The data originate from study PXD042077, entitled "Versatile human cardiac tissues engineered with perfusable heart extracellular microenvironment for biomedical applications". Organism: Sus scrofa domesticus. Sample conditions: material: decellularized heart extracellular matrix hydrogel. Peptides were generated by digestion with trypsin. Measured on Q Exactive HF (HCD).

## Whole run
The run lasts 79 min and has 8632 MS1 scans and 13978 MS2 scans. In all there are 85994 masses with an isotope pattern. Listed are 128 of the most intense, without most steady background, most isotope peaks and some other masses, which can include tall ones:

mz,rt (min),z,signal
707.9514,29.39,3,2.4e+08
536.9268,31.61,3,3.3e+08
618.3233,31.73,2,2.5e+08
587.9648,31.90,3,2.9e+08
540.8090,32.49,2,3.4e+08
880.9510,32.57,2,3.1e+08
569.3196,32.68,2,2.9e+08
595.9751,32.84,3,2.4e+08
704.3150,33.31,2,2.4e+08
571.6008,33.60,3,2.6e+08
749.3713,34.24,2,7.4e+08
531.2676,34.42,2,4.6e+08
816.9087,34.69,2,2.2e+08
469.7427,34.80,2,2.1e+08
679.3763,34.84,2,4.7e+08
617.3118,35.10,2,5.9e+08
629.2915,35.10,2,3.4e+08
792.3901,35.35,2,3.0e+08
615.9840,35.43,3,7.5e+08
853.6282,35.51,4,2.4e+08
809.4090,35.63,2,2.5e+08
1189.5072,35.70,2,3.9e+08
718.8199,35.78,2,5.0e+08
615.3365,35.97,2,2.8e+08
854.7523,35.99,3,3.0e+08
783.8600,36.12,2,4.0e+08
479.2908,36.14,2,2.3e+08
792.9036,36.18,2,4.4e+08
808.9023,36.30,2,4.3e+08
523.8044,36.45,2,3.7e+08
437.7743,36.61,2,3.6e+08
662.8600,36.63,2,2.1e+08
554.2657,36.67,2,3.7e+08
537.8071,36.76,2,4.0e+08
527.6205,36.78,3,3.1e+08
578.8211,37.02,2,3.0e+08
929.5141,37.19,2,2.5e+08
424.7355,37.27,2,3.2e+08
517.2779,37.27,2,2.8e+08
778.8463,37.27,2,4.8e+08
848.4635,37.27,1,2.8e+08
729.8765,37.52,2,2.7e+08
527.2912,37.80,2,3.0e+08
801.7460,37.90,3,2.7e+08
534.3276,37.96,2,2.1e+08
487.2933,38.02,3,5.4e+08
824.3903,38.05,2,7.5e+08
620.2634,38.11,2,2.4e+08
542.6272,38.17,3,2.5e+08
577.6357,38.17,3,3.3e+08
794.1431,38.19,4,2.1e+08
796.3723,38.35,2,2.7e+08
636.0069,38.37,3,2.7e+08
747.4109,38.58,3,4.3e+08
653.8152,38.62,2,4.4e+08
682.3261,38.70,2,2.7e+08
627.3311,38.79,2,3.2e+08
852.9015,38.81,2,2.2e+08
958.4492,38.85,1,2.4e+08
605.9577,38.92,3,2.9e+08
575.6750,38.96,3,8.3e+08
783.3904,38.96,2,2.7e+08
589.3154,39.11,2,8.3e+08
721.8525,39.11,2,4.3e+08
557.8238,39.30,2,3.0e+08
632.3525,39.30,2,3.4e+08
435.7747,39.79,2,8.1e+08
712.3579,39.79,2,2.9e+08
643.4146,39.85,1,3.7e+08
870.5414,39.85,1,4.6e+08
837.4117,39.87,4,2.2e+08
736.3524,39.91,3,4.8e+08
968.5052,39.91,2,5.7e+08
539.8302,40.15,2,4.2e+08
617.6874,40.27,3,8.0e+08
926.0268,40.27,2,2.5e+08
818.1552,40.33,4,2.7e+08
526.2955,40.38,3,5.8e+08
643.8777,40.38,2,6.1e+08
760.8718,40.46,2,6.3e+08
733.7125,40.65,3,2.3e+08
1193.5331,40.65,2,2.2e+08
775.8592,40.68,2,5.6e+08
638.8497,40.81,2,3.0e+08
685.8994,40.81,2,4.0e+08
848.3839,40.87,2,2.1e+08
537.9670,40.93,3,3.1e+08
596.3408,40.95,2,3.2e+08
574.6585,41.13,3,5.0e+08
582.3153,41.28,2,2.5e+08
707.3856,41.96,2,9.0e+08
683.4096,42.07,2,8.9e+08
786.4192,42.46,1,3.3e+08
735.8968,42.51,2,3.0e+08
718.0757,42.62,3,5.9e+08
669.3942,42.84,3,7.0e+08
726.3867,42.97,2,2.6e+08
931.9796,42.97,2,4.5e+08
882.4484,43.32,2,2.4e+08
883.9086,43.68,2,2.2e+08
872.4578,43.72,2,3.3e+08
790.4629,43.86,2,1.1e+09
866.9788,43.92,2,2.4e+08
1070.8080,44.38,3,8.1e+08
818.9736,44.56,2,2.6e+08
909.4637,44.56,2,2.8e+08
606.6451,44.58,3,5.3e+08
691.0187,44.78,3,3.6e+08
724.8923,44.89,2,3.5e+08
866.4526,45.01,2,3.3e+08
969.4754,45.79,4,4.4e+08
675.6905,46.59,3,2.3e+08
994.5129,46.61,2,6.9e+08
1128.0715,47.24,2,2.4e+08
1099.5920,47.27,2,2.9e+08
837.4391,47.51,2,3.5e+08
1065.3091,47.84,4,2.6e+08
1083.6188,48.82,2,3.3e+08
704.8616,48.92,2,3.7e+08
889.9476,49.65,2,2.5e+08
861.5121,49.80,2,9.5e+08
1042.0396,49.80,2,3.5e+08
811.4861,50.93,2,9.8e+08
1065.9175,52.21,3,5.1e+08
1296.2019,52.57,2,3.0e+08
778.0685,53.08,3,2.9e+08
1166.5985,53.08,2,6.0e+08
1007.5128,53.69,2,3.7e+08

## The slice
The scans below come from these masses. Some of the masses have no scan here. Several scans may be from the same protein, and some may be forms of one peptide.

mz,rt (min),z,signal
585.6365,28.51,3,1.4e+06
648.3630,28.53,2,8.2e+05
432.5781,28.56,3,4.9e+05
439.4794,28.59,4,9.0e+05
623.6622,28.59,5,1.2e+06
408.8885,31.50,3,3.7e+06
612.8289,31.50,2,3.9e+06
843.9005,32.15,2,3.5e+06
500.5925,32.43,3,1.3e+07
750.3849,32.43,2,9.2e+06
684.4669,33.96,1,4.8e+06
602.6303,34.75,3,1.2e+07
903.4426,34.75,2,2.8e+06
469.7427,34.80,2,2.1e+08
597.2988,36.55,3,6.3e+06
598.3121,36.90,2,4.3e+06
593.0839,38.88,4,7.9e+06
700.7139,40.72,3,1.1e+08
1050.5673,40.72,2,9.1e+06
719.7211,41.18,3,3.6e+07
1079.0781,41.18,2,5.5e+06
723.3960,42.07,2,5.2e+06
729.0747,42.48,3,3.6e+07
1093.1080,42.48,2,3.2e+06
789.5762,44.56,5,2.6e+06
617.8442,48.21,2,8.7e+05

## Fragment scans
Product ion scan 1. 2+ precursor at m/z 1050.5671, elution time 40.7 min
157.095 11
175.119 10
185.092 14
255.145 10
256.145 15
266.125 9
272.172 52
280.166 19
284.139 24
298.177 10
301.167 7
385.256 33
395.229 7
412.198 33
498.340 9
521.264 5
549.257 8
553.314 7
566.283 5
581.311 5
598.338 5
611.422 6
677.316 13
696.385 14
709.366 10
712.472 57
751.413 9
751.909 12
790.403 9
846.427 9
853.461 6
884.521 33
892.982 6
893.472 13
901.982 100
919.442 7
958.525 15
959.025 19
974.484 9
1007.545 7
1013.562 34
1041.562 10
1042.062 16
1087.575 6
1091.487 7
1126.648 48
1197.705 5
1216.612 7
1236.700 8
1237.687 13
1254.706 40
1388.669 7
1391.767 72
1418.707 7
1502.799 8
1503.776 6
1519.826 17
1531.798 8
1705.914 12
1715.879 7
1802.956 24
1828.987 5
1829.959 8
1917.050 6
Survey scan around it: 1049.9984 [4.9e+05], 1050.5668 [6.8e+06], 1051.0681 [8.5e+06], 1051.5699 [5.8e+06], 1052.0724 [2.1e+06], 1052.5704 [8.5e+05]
Peptide: SPLPWQHQLEGDTLIIPR (0.99)
From: Basement membrane-specific heparan sulfate proteoglycan core protein (A0A481BCW8)
Fragment assignments:
901.98  y15^2
1391.77  y12
712.47  y6
272.17  y2
1126.65  y10
1254.71  y11
1013.56  y9
884.52  y8
412.20  int. PWQ
385.26  y3
284.14  int. PW
1802.96  y15
280.17  b3-H2O
959.03  y16^2 13C
1519.83  y13
1042.06  precursor-NH3^2
256.15  int. PW-CO
958.53  y16^2
185.09  b2
696.39  y12^2
1237.69  y11-NH3
677.32  int. PWQHQ
893.47  y15-NH3^2
751.91  y13-NH3^2
1705.91  y14
157.10  a2
255.15  y2-NH3
1041.56  precursor-H2O^2
298.18  b3
175.12  y1
709.37  b6
266.13  int. QH
974.48  b8
846.43  b7
790.40  int. PWQHQL
751.41  y13-H2O^2
498.34  y4
549.26  int. PWQH
1502.80  y13-NH3
1236.70  y11-H2O
1216.61  b10
395.23  b4
553.31  a5
1715.88  b15
1388.67  b12
611.42  y5
892.98  y15-H2O^2
853.46  y14^2
1087.58  b9
581.31  b5

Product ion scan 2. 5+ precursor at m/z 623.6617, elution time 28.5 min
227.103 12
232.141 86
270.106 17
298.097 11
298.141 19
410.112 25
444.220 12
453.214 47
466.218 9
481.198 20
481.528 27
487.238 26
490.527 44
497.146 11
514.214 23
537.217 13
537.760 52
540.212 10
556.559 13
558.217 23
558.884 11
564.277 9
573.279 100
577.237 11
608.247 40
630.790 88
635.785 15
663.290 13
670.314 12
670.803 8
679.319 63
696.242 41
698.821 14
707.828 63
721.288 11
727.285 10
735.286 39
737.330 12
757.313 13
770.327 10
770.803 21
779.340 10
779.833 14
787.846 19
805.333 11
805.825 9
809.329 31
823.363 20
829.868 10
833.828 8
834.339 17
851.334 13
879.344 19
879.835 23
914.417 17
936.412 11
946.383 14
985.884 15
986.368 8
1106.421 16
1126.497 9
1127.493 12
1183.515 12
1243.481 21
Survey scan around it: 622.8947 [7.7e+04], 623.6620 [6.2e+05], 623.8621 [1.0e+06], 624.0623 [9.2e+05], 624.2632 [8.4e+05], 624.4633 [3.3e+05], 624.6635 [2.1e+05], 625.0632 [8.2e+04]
Peptide: C(pyrocam)EHSQALHC(cam)HPEAC(cam)GPDATC(cam)VNRPDGR (0.70); or other (0.30)
From: Basement membrane-specific heparan sulfate proteoglycan core protein (A0A481BCW8), if the peptide is right
Fragment assignments:
573.28  y10^2
630.79  y11^2
232.14  y2
707.83  y13^2
679.32  y12^2
537.76  y9^2
453.21  y12^3
490.53  b12^3
696.24  b6
735.29  b12^2
809.33  b7
487.24  y8^2
410.11  b3
514.21  b13^3
770.80  b13^2
1243.48  b10
823.36  y15^2
879.34  b15^2
787.85  y14^2
298.14  int. PEA
1106.42  b9
698.82  y13-H2O^2
946.38  b8
670.31  y12-H2O^2
444.22  y4
227.10  int. PE
497.15  b4
936.41  y17^2
298.10  int. HC(cam)
779.34  y14-NH3^2
564.28  y10-H2O^2
670.80  y12-NH3^2

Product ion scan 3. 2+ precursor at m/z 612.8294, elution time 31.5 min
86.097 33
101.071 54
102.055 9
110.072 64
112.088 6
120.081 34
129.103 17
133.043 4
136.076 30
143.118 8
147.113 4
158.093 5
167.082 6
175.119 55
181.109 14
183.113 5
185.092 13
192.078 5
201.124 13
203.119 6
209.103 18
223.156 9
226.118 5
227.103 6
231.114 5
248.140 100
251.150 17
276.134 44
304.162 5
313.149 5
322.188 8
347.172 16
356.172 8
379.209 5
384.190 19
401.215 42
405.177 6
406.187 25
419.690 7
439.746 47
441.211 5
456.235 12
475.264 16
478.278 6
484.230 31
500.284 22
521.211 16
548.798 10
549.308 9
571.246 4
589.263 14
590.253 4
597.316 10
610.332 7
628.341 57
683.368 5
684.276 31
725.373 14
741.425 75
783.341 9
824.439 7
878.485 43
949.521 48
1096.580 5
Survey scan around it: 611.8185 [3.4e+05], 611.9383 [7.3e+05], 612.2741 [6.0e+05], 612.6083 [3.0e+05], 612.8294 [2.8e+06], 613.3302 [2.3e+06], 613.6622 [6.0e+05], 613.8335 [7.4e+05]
Peptide: (cam)-AFAHLQVPER (0.90)
From: Basement membrane-specific heparan sulfate proteoglycan core protein (A0A481BCW8)
Fragment assignments:
248.14  a2
741.43  y6
110.07  imm(H)
628.34  y5
175.12  y1
101.07  a1
949.52  y8
439.75  y7^2
276.13  b2
878.49  y7
401.22  y3
120.08  imm(F)
86.10  imm(L/I)
484.23  b4
500.28  y4
384.19  y3-NH3
209.10  int. AH
251.15  int. HL
347.17  b3
475.26  y8^2
181.11  int. AH-CO
725.37  b6
456.24  a4
548.80  y9^2
597.32  b5
102.06  imm(E)
223.16  int. HL-CO
356.17  int. FAH
322.19  int. AHL
824.44  b7
610.33  y5-H2O
478.28  int. HLQV
227.10  int. PE
112.09  imm(R-NH3)
1096.58  y9
158.09  y1-NH3
304.16  y2
379.21  int. HLQ

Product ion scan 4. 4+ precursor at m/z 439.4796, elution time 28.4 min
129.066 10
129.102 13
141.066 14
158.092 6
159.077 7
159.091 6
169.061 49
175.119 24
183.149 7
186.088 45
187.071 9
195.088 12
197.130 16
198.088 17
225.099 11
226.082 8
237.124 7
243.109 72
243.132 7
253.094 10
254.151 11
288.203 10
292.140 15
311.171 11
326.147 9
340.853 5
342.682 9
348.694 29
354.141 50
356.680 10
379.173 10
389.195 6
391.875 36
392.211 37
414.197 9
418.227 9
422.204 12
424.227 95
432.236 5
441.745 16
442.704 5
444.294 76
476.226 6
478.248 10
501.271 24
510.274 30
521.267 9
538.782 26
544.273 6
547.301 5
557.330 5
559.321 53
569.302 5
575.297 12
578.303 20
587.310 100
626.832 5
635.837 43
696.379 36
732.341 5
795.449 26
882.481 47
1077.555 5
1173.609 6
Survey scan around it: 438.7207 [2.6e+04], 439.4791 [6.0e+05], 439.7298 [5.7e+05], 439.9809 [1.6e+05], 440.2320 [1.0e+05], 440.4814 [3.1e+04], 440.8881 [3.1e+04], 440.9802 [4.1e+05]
Peptide: EGGQLPPGHSVHDGVLR (0.99)
From: Basement membrane-specific heparan sulfate proteoglycan core protein (A0A481BCW8)
Fragment assignments:
587.31  y11^2
424.23  y12^3
444.29  y4
243.11  int. GGQ
559.32  y5
354.14  b4-H2O
169.06  b2-H2O
882.48  y8
186.09  int. GQ
635.84  y12^2
392.21  y11^3 13C
391.88  y11^3
696.38  y6
510.27  y9^2
348.69  y6^2
538.78  y10^2
795.45  y7
175.12  y1
501.27  y9-H2O^2
578.30  y11-H2O^2
441.75  y8^2
292.14  int. PGH
195.09  int. GH
575.30  int. PPGHSV
225.10  int. HS
253.09  int. HD
288.20  y2
379.17  int. PGHS
187.07  b2
226.08  b3-H2O
159.08  a2
476.23  int. PPGHS
389.20  int. PPGH
1173.61  y11
158.09  y1-NH3
626.83  y12-H2O^2

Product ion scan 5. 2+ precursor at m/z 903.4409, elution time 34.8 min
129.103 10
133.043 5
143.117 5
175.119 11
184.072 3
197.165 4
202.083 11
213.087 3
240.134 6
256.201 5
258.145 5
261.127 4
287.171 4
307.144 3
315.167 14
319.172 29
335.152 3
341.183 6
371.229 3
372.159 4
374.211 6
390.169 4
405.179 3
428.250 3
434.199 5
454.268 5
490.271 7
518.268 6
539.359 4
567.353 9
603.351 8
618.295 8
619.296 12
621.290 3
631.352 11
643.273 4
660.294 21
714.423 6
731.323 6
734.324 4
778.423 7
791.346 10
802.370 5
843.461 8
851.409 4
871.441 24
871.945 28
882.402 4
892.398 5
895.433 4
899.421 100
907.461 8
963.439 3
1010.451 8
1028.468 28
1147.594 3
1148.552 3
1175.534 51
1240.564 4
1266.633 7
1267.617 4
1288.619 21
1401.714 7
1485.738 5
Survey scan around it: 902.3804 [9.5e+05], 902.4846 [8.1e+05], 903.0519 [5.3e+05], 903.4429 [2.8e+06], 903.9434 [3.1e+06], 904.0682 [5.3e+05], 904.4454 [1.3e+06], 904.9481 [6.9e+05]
Peptide: KEM(ox)LLFEPAAPEDSGR (0.99)
From: Basement membrane-specific heparan sulfate proteoglycan core protein (A0A481BCW8)
Fragment assignments:
899.42  y9
1175.53  y11
319.17  y3
871.95  precursor-CH4SO^2 13C
1028.47  y10
871.44  precursor-CH4SO^2
1288.62  y12
660.29  y6
175.12  y1
631.35  b5
567.35  b5-CH4SO
1010.45  y10-H2O
843.46  b7-CH4SO
907.46  b7
603.35  a5
778.42  b6
490.27  a4
1401.71  y13
714.42  b6-CH4SO
341.18  b3-CH4SO
240.13  b2-H2O
374.21  int. M(ox)LL
518.27  b4
434.20  y4
258.15  b2
454.27  b4-CH4SO
802.37  y8
882.40  y9-NH3
643.27  y6-NH3
390.17  int. EM(ox)L
261.13  int. M(ox)L
372.16  int. EM(ox)L-H2O
405.18  b3

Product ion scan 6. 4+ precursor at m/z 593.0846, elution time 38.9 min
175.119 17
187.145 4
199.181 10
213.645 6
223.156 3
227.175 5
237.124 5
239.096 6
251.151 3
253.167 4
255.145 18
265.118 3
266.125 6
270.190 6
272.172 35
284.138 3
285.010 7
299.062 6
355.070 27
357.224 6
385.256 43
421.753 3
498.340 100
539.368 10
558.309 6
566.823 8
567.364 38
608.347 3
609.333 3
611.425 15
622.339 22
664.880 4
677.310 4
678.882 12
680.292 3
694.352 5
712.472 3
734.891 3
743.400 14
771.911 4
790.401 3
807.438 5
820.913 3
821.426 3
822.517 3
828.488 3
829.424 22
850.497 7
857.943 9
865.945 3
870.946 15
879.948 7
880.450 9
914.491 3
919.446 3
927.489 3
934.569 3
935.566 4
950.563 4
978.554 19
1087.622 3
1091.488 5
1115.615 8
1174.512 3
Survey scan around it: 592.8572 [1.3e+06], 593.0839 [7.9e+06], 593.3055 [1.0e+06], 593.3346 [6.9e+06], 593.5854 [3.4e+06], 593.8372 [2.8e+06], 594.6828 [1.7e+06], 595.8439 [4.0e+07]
Against scan 1, the neutral mass is about 269.19 Da heavier. The peaks in common include scan 1's y1, y2, y3, y4, y5 and y6. Shifted by that mass: scan 1's b3 to 567.36 (b5 here), b5 to 850.50 (b7 here), b6 to 978.55 (b8 here), b7 to 1115.62 (b9 here).
Peptide: LRSPLPWQHQLEGDTLIIPR (0.99)
From: Basement membrane-specific heparan sulfate proteoglycan core protein (A0A481BCW8)
Fragment assignments:
498.34  y4
385.26  y3
567.36  b5
272.17  y2
829.42  b14^2
622.34  b10^2
978.55  b8
255.15  y2-NH3
175.12  y1
870.95  b15-H2O^2
611.43  y5
743.40  b12^2
678.88  b11^2
539.37  a5
199.18  int. LI-CO
880.45  b15^2 13C
1115.62  b9
879.95  b15^2
850.50  b7
558.31  b9^2
357.22  b3
266.13  int. QH
270.19  b2
227.18  int. LI
950.56  a8
253.17  b2-NH3
771.91  b13^2
712.47  y6
1087.62  a9
790.40  int. PWQHQL
927.49  b16-H2O^2
820.91  b14-NH3^2
734.89  b12-NH3^2
284.14  int. PW

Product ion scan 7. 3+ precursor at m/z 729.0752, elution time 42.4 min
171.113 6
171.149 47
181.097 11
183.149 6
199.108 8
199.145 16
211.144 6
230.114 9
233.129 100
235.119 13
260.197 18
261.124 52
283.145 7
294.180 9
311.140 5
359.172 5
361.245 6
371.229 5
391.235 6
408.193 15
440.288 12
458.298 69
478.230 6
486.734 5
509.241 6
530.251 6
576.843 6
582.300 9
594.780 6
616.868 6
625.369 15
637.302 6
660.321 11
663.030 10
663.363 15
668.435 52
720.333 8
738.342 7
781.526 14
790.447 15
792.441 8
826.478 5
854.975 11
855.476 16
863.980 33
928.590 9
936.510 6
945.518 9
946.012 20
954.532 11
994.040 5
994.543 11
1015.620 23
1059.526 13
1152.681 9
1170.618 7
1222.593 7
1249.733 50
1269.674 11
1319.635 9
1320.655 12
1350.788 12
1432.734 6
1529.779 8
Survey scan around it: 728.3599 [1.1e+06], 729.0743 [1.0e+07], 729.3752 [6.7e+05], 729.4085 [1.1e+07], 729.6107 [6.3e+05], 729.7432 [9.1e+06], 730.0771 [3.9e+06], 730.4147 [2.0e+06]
Peptide: VVPYFTQTPHSFLPLPTIK (0.99)
From: Basement membrane-specific heparan sulfate proteoglycan core protein (A0A481BCW8)
Fragment assignments:
233.13  int. PY-CO
458.30  y4
668.44  y6
261.12  int. PY
1249.73  y11
171.15  a2
863.98  y15^2
1015.62  y9
946.01  y16^2 13C
260.20  y2
199.15  b2
855.48  y15-NH3^2
625.37  y11^2
790.45  y14^2
408.19  int. PYF
663.36  y17^3 13C
781.53  y7
235.12  int. PH
1350.79  y12
440.29  y4-H2O
854.98  y15-H2O^2
181.10  int. TP-H2O
994.54  y17^2 13C
663.03  y17^3
230.11  int. TQ
945.52  y16^2
1152.68  y10
582.30  int. PHSFL
928.59  y8
199.11  int. TP
283.15  int. YF-CO
171.11  int. TP-CO
936.51  y16-H2O^2
637.30  int. PYFTQ
478.23  int. FTQT
576.84  y10^2
509.24  int. PYFT
361.25  y3
211.14  int. LP
183.15  int. LP-CO
994.04  y17^2
311.14  int. YF

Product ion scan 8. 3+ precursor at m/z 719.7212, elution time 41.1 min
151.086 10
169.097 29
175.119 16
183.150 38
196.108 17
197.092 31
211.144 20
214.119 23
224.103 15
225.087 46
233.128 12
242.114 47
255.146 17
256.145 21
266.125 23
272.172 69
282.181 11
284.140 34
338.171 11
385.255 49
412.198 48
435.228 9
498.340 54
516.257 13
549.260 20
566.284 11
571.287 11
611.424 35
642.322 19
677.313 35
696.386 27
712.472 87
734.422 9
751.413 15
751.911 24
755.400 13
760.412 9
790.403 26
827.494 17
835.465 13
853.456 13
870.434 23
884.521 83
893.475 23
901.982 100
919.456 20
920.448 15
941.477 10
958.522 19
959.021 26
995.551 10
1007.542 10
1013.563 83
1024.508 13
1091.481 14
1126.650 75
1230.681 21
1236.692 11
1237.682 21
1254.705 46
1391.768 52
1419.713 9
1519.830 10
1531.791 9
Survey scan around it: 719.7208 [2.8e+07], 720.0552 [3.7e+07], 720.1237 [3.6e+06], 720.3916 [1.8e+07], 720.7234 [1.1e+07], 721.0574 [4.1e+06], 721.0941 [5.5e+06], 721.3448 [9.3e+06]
Relative to scan 1, the neutral mass is about 57.02 Da heavier. Recurring here: that scan's y10, y11, y12, y12^2, y13, y14^2, y15^2 and y16^2. Moved by the same mass: scan 1's b2 to 242.11.
Peptide: (cam)-SPLPWQHQLEGDTLIIPR (0.50); or other (0.50)
From: Basement membrane-specific heparan sulfate proteoglycan core protein (A0A481BCW8), if the peptide is right
Fragment assignments:
901.98  y15^2
712.47  y6
884.52  y8
1013.56  y9
1126.65  y10
272.17  y2
498.34  y4
1391.77  y12
385.26  y3
412.20  int. PWQ
242.11  b2
1254.71  y11
183.15  int. PL-CO
611.42  y5
677.31  int. PWQHQ
284.14  int. PW
696.39  y12^2
790.40  int. PWQHQL
959.02  y16^2 13C
751.91  y13-H2O^2 13C
266.13  int. QH
214.12  a2
893.48  y15-NH3^2
1237.68  y11-NH3
256.15  int. PW-CO
549.26  int. PWQH
211.14  int. PL
958.52  y16^2
827.49  y7
255.15  y2-NH3
175.12  y1
751.41  y13-H2O^2
224.10  b2-H2O
516.26  b8^2
853.46  y14^2
1236.69  y11-H2O
995.55  y9-H2O
1519.83  y13
760.41  y13^2

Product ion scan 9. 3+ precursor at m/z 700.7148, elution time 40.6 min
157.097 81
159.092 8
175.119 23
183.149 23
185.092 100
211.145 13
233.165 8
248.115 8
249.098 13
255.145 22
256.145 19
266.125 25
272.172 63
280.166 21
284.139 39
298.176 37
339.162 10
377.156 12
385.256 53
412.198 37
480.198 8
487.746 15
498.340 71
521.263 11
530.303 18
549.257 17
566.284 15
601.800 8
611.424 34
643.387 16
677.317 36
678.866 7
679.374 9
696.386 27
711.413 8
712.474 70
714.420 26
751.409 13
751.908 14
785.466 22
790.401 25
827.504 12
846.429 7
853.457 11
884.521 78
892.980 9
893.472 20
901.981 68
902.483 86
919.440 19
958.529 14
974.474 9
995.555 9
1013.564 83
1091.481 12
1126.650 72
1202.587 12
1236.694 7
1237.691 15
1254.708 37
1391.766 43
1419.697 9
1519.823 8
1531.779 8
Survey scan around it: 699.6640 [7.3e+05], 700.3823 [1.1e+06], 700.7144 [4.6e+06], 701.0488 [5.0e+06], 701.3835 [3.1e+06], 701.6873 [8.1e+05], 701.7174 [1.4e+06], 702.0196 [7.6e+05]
The same neutral mass as scan 1, at another charge and at about the same time. The peaks in common include scan 1's y10, y11, y12, y12^2, y13, y14^2, y15^2 and y16^2.
Peptide: SPLPWQHQLEGDTLIIPR (0.99)
From: Basement membrane-specific heparan sulfate proteoglycan core protein (A0A481BCW8)
Fragment assignments:
185.09  b2
902.48  y15^2 13C
1013.56  y9
157.10  a2
884.52  y8
1126.65  y10
498.34  y4
712.47  y6
901.98  y15^2
272.17  y2
385.26  y3
1391.77  y12
284.14  int. PW
1254.71  y11
412.20  int. PWQ
298.18  b3
677.32  int. PWQHQ
611.42  y5
696.39  y12^2
266.13  int. QH
790.40  int. PWQHQL
183.15  int. PL-CO
175.12  y1
255.15  y2-NH3
280.17  b3-H2O
893.47  y15-NH3^2
256.15  int. PW-CO
549.26  int. PWQH
487.75  b8^2
1237.69  y11-NH3
751.91  y13-NH3^2
958.53  y16^2
751.41  y13-H2O^2
211.15  int. PL
827.50  y7
853.46  y14^2
892.98  y15-H2O^2
995.56  y9-H2O
159.09  imm(W)
1519.82  y13
1236.69  y11-H2O
846.43  b7

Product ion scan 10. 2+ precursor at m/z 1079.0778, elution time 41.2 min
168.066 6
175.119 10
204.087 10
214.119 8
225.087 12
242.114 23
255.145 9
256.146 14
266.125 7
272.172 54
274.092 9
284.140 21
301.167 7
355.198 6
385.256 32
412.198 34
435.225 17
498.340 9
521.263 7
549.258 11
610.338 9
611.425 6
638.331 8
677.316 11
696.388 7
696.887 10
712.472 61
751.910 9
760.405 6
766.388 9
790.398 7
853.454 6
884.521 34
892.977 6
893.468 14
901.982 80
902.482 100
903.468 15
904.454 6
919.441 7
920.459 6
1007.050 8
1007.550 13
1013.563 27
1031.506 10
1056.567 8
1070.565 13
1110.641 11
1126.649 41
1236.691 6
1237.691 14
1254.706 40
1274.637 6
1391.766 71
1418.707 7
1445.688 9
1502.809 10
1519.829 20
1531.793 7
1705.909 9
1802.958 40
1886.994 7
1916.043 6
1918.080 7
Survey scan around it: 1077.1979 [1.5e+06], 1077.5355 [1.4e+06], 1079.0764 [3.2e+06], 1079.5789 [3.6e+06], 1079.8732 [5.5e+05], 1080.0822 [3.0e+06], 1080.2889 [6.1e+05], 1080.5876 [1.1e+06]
Compared with scan 9, this peptide measures about 57.02 Da heavier. Shared peaks include scan 9's y9, y10, y11, y12, y12^2, y13, y14^2 and y15^2. Moved by the same mass: that scan's b2 to 242.11, b3 to 355.20.
Peptide: (cam)-SPLPWQHQLEGDTLIIPR (0.65); or other (0.35)
From: Basement membrane-specific heparan sulfate proteoglycan core protein (A0A481BCW8), if the peptide is right
Fragment assignments:
902.48  y15^2 13C
901.98  y15^2
1391.77  y12
712.47  y6
272.17  y2
1126.65  y10
1254.71  y11
1802.96  y15
884.52  y8
412.20  int. PWQ
385.26  y3
1013.56  y9
242.11  b2
284.14  int. PW
1519.83  y13
893.47  y15-NH3^2
256.15  int. PW-CO
1070.57  precursor-NH3^2
1007.55  y17^2 13C
677.32  int. PWQHQ
549.26  int. PWQH
696.89  y12^2 13C
1502.81  y13-NH3
175.12  y1
1031.51  b8
255.15  y2-NH3
498.34  y4
766.39  b6
1705.91  y14
610.34  a5
1445.69  b12
214.12  a2
1007.05  y17^2
638.33  b5
696.39  y12^2
266.13  int. QH
790.40  int. PWQHQL
1236.69  y11-H2O
611.43  y5
853.45  y14^2
892.98  y15-H2O^2
355.20  b3
1916.04  y16

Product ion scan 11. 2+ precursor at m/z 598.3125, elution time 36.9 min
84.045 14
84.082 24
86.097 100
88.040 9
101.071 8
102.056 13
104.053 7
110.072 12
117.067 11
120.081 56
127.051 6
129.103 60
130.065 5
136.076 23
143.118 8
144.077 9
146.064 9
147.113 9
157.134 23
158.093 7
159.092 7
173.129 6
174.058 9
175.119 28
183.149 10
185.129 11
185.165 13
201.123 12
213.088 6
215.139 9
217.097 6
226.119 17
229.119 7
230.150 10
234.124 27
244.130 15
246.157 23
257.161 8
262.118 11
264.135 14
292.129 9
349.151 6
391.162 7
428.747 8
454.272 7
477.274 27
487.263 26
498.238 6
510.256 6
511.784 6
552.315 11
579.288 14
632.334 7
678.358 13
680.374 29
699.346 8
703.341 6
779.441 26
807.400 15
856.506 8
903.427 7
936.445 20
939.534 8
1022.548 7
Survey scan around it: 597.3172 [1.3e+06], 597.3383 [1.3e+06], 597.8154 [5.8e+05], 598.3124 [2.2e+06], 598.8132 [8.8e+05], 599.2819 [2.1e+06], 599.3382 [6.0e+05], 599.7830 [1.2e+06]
Peptide: (ac)-MDKVQYLTR (0.99)
From: Phospholamban (PLN, P61013)
Fragment assignments:
86.10  imm(L/I)
680.37  y5
175.12  y1
779.44  y6
84.08  imm(K-NH3)
136.08  imm(Y)
84.05  imm(Q-NH3)
552.32  y4
88.04  imm(D)
146.06  a1
174.06  b1
101.07  imm(Q)
104.05  imm(M)
454.27  y7^2
158.09  y1-NH3
903.43  b7-NH3
498.24  b4-H2O
511.78  y8^2

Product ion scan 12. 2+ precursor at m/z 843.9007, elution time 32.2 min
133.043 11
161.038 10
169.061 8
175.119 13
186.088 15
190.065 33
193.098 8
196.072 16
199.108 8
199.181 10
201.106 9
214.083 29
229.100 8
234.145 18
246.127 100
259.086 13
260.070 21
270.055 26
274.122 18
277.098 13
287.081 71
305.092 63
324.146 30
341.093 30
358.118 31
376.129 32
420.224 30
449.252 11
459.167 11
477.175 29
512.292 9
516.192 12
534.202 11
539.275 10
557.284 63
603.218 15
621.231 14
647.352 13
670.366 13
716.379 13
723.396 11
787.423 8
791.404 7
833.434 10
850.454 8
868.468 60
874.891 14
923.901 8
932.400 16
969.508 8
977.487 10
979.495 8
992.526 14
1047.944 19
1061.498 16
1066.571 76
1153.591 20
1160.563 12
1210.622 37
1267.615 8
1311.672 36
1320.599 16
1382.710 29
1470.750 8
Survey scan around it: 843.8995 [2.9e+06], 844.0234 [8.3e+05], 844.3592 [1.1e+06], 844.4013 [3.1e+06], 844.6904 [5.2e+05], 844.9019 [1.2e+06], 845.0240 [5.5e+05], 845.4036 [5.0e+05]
Peptide: (cam)-C(cam)SATGSPTPTIHWSK (0.70); or other (0.30)
From: Basement membrane-specific heparan sulfate proteoglycan core protein (A0A481BCW8), if the peptide is right
Fragment assignments:
1066.57  y9
287.08  b2-H2O
305.09  b2
557.28  y4
868.47  y7
1210.62  y11
1311.67  y12
190.07  a1
376.13  b3
358.12  b3-H2O
324.15  int. HW
420.22  y3
1382.71  y13
477.18  b4
1153.59  y10
274.12  int. WS
234.15  y2
603.22  b6-H2O
621.23  b6
670.37  y5
277.10  a2
647.35  int. PTPTIH
516.19  b5-H2O
133.04  imm(C(cam))
459.17  b4-H2O
534.20  b5
449.25  int. PTIH
539.28  y4-H2O
969.51  y8
199.11  int. PT
850.45  y7-H2O

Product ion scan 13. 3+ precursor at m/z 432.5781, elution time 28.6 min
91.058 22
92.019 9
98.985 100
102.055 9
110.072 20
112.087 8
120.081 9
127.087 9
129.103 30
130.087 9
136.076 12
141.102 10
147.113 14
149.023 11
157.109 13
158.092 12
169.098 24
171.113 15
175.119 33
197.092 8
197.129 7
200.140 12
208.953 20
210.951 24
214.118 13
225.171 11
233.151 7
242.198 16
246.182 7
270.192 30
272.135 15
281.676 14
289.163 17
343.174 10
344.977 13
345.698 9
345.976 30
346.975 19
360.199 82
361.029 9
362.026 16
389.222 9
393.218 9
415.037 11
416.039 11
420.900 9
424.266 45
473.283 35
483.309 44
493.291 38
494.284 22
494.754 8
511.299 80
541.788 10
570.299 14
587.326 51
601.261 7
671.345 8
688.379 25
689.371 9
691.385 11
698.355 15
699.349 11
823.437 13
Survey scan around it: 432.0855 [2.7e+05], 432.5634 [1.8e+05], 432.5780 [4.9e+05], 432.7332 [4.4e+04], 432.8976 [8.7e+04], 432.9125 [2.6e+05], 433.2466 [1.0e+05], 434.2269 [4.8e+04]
Peptide: RIPGSPTNLANR (0.99)
From: Basement membrane-specific heparan sulfate proteoglycan core protein (A0A481BCW8)
Fragment assignments:
360.20  y3
511.30  b5
587.33  y5
424.27  b4
493.29  b5-H2O
473.28  y4
175.12  y1
270.19  b2
688.38  y6
289.16  y2
242.20  a2
272.14  y2-NH3
570.30  y5-NH3
823.44  b8
157.11  y1-H2O
158.09  y1-NH3
691.39  b7-H2O
343.17  y3-NH3
393.22  y7^2
127.09  b2-NH3^2
671.35  y6-NH3
112.09  imm(R-NH3)

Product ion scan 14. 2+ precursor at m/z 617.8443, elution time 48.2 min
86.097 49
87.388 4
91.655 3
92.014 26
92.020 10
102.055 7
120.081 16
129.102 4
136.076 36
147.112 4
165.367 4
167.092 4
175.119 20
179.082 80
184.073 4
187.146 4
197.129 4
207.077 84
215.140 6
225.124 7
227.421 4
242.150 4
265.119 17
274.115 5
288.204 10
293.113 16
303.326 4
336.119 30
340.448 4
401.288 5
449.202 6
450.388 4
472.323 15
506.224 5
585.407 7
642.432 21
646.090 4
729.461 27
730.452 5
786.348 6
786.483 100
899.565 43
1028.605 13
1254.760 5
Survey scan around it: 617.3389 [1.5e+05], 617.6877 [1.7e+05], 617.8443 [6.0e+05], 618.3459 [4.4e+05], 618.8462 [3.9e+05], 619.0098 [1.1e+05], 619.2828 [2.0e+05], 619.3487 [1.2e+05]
Peptide: (carb)-YELGSGLAILR (0.90)
From: Basement membrane-specific heparan sulfate proteoglycan core protein (A0A481BCW8)
Fragment assignments:
786.48  y8
207.08  b1
179.08  a1
86.10  imm(L/I)
899.57  y9
136.08  imm(Y)
336.12  b2
729.46  y7
642.43  y6
175.12  y1
472.32  y4
1028.61  y10
288.20  y2
585.41  y5
102.06  imm(E)
449.20  b3
401.29  y3
506.22  b4
242.15  int. GLA

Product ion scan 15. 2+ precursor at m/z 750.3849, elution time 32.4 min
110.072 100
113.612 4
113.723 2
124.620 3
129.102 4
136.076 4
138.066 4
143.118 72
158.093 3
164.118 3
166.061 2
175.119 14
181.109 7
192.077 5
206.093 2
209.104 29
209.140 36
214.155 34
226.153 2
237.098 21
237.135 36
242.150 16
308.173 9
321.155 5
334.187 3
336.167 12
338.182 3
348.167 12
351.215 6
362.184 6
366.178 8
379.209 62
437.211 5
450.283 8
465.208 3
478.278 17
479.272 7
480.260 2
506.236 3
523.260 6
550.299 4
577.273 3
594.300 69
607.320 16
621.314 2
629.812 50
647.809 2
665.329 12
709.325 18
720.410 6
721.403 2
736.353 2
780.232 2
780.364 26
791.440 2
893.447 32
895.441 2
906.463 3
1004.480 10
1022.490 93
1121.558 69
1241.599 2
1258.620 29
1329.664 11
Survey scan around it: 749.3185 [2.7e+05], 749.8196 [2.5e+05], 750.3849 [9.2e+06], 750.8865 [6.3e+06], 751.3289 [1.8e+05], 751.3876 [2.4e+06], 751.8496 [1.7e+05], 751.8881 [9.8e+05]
Peptide: (cam)-IAHVELADAGQYR (0.85); or other (0.15)
From: Basement membrane-specific heparan sulfate proteoglycan core protein (A0A481BCW8)
Fragment assignments:
110.07  imm(H)
1022.49  y9
143.12  a1
594.30  y5
1121.56  y10
379.21  b3
629.81  y11^2
237.14  int. HV
209.14  int. HV-CO
214.16  a2
893.45  y8
209.10  int. AH
1258.62  y11
780.36  y7
709.33  y6
478.28  b4
607.32  b5
242.15  b2
175.12  y1
665.33  y12^2
348.17  int. HVE-H2O
1329.66  y12
1004.48  y9-H2O
308.17  int. AHV
366.18  int. HVE
450.28  a4
181.11  int. AH-CO
523.26  y4
351.22  a3
720.41  b6
437.21  int. AHVE
321.16  y2-NH3
136.08  imm(Y)
577.27  y5-NH3
906.46  b8
338.18  y2
158.09  y1-NH3
506.24  y4-NH3
791.44  b7
1241.60  y11-NH3

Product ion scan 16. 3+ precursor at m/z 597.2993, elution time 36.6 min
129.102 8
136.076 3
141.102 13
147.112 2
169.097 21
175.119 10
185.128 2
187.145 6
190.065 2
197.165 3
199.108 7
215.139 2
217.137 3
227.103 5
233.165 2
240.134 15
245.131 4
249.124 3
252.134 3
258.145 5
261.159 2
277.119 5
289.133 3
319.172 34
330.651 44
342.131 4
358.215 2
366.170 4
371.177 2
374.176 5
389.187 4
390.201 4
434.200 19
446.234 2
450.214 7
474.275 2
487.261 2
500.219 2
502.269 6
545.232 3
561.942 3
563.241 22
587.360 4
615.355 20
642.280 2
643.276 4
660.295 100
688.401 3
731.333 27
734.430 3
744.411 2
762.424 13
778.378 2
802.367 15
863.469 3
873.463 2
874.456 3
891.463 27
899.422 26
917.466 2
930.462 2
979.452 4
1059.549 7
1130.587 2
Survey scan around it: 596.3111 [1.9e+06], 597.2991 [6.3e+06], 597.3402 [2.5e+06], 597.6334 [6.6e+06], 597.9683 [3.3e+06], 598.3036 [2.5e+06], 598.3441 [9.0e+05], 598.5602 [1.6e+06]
Relative to scan 5, this peptide measures about 15.99 Da lighter. Recurring here: scan 5's b2, y1, y3, y4, y6, y8 and y9. Shifted by that mass: scan 5's b3 to 389.19, b4 to 502.27, b5 to 615.36, b6 to 762.42, b7 to 891.46.
Peptide: KEMLLFEPAAPEDSGR (0.99)
From: Basement membrane-specific heparan sulfate proteoglycan core protein (A0A481BCW8)
Fragment assignments:
660.30  y6
330.65  y6^2
319.17  y3
891.46  b7
731.33  y7
899.42  y9
563.24  y5
169.10  int. PA
615.36  b5
434.20  y4
802.37  y8
240.13  b2-H2O
762.42  b6
141.10  int. PA-CO
175.12  y1
450.21  y9^2
199.11  int. EP-CO
1059.55  b9
502.27  b4
227.10  int. EP
258.15  b2
277.12  int. FE
374.18  int. EML
389.19  b3
366.17  y7^2
342.13  int. PED
390.20  int. LFE
245.13  int. ML
587.36  a5
863.47  a7
545.23  y5-H2O
734.43  a6
217.14  int. ML-CO
249.12  int. FE-CO
371.18  b3-H2O
446.23  b7^2
358.22  int. MLL
642.28  y6-H2O
487.26  int. EMLL
233.17  int. LF-CO
474.28  a4
744.41  b6-H2O
1130.59  b10
261.16  int. LF

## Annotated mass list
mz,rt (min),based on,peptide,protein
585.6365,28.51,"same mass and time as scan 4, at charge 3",EGGQLPPGHSVHDGVLR,Basement membrane-specific heparan sulfate proteoglycan core protein (A0A481BCW8)
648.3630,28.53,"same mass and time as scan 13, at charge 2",RIPGSPTNLANR,Basement membrane-specific heparan sulfate proteoglycan core protein (A0A481BCW8)
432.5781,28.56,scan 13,RIPGSPTNLANR,Basement membrane-specific heparan sulfate proteoglycan core protein (A0A481BCW8)
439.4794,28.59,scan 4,EGGQLPPGHSVHDGVLR,Basement membrane-specific heparan sulfate proteoglycan core protein (A0A481BCW8)
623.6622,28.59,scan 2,C(pyrocam)EHSQALHC(cam)HPEAC(cam)GPDATC(cam)VNRPDGR (uncertain),"Basement membrane-specific heparan sulfate proteoglycan core protein (A0A481BCW8), if the peptide is right"
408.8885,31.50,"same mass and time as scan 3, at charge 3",(cam)-AFAHLQVPER,Basement membrane-specific heparan sulfate proteoglycan core protein (A0A481BCW8)
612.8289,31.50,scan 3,(cam)-AFAHLQVPER,Basement membrane-specific heparan sulfate proteoglycan core protein (A0A481BCW8)
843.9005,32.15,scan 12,(cam)-C(cam)SATGSPTPTIHWSK (uncertain),"Basement membrane-specific heparan sulfate proteoglycan core protein (A0A481BCW8), if the peptide is right"
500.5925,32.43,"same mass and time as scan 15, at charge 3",(cam)-IAHVELADAGQYR,Basement membrane-specific heparan sulfate proteoglycan core protein (A0A481BCW8)
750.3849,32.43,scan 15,(cam)-IAHVELADAGQYR,Basement membrane-specific heparan sulfate proteoglycan core protein (A0A481BCW8)
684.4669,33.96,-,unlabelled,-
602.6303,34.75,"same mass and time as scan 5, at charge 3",KEM(ox)LLFEPAAPEDSGR,Basement membrane-specific heparan sulfate proteoglycan core protein (A0A481BCW8)
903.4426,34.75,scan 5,KEM(ox)LLFEPAAPEDSGR,Basement membrane-specific heparan sulfate proteoglycan core protein (A0A481BCW8)
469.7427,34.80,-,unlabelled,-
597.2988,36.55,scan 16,KEMLLFEPAAPEDSGR,Basement membrane-specific heparan sulfate proteoglycan core protein (A0A481BCW8)
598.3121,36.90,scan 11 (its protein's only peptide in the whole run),(ac)-MDKVQYLTR,PLN (rests on one peptide)
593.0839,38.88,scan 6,LRSPLPWQHQLEGDTLIIPR,Basement membrane-specific heparan sulfate proteoglycan core protein (A0A481BCW8)
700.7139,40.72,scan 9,SPLPWQHQLEGDTLIIPR,Basement membrane-specific heparan sulfate proteoglycan core protein (A0A481BCW8)
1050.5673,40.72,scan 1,SPLPWQHQLEGDTLIIPR,Basement membrane-specific heparan sulfate proteoglycan core protein (A0A481BCW8)
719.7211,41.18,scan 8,(cam)-SPLPWQHQLEGDTLIIPR (uncertain),"Basement membrane-specific heparan sulfate proteoglycan core protein (A0A481BCW8), if the peptide is right"
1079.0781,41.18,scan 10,(cam)-SPLPWQHQLEGDTLIIPR (uncertain),"Basement membrane-specific heparan sulfate proteoglycan core protein (A0A481BCW8), if the peptide is right"
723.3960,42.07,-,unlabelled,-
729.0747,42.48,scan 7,VVPYFTQTPHSFLPLPTIK,Basement membrane-specific heparan sulfate proteoglycan core protein (A0A481BCW8)
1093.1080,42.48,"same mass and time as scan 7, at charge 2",VVPYFTQTPHSFLPLPTIK,Basement membrane-specific heparan sulfate proteoglycan core protein (A0A481BCW8)
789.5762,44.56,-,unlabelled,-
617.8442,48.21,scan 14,(carb)-YELGSGLAILR,Basement membrane-specific heparan sulfate proteoglycan core protein (A0A481BCW8)

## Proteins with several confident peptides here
- Scans 1, 3, 4, 5, 6, 7, 9, 13, 14, 15 and 16: 9 peptides of Basement membrane-specific heparan sulfate proteoglycan core protein (A0A481BCW8). These scans cover residues 3260-3279, 3359-3374, 3448-3464, 3554-3566, 3664-3692, 3720-3731 and 4005-4015 of its 4403 residues. Scans 2, 8, 10 and 12 may belong here too.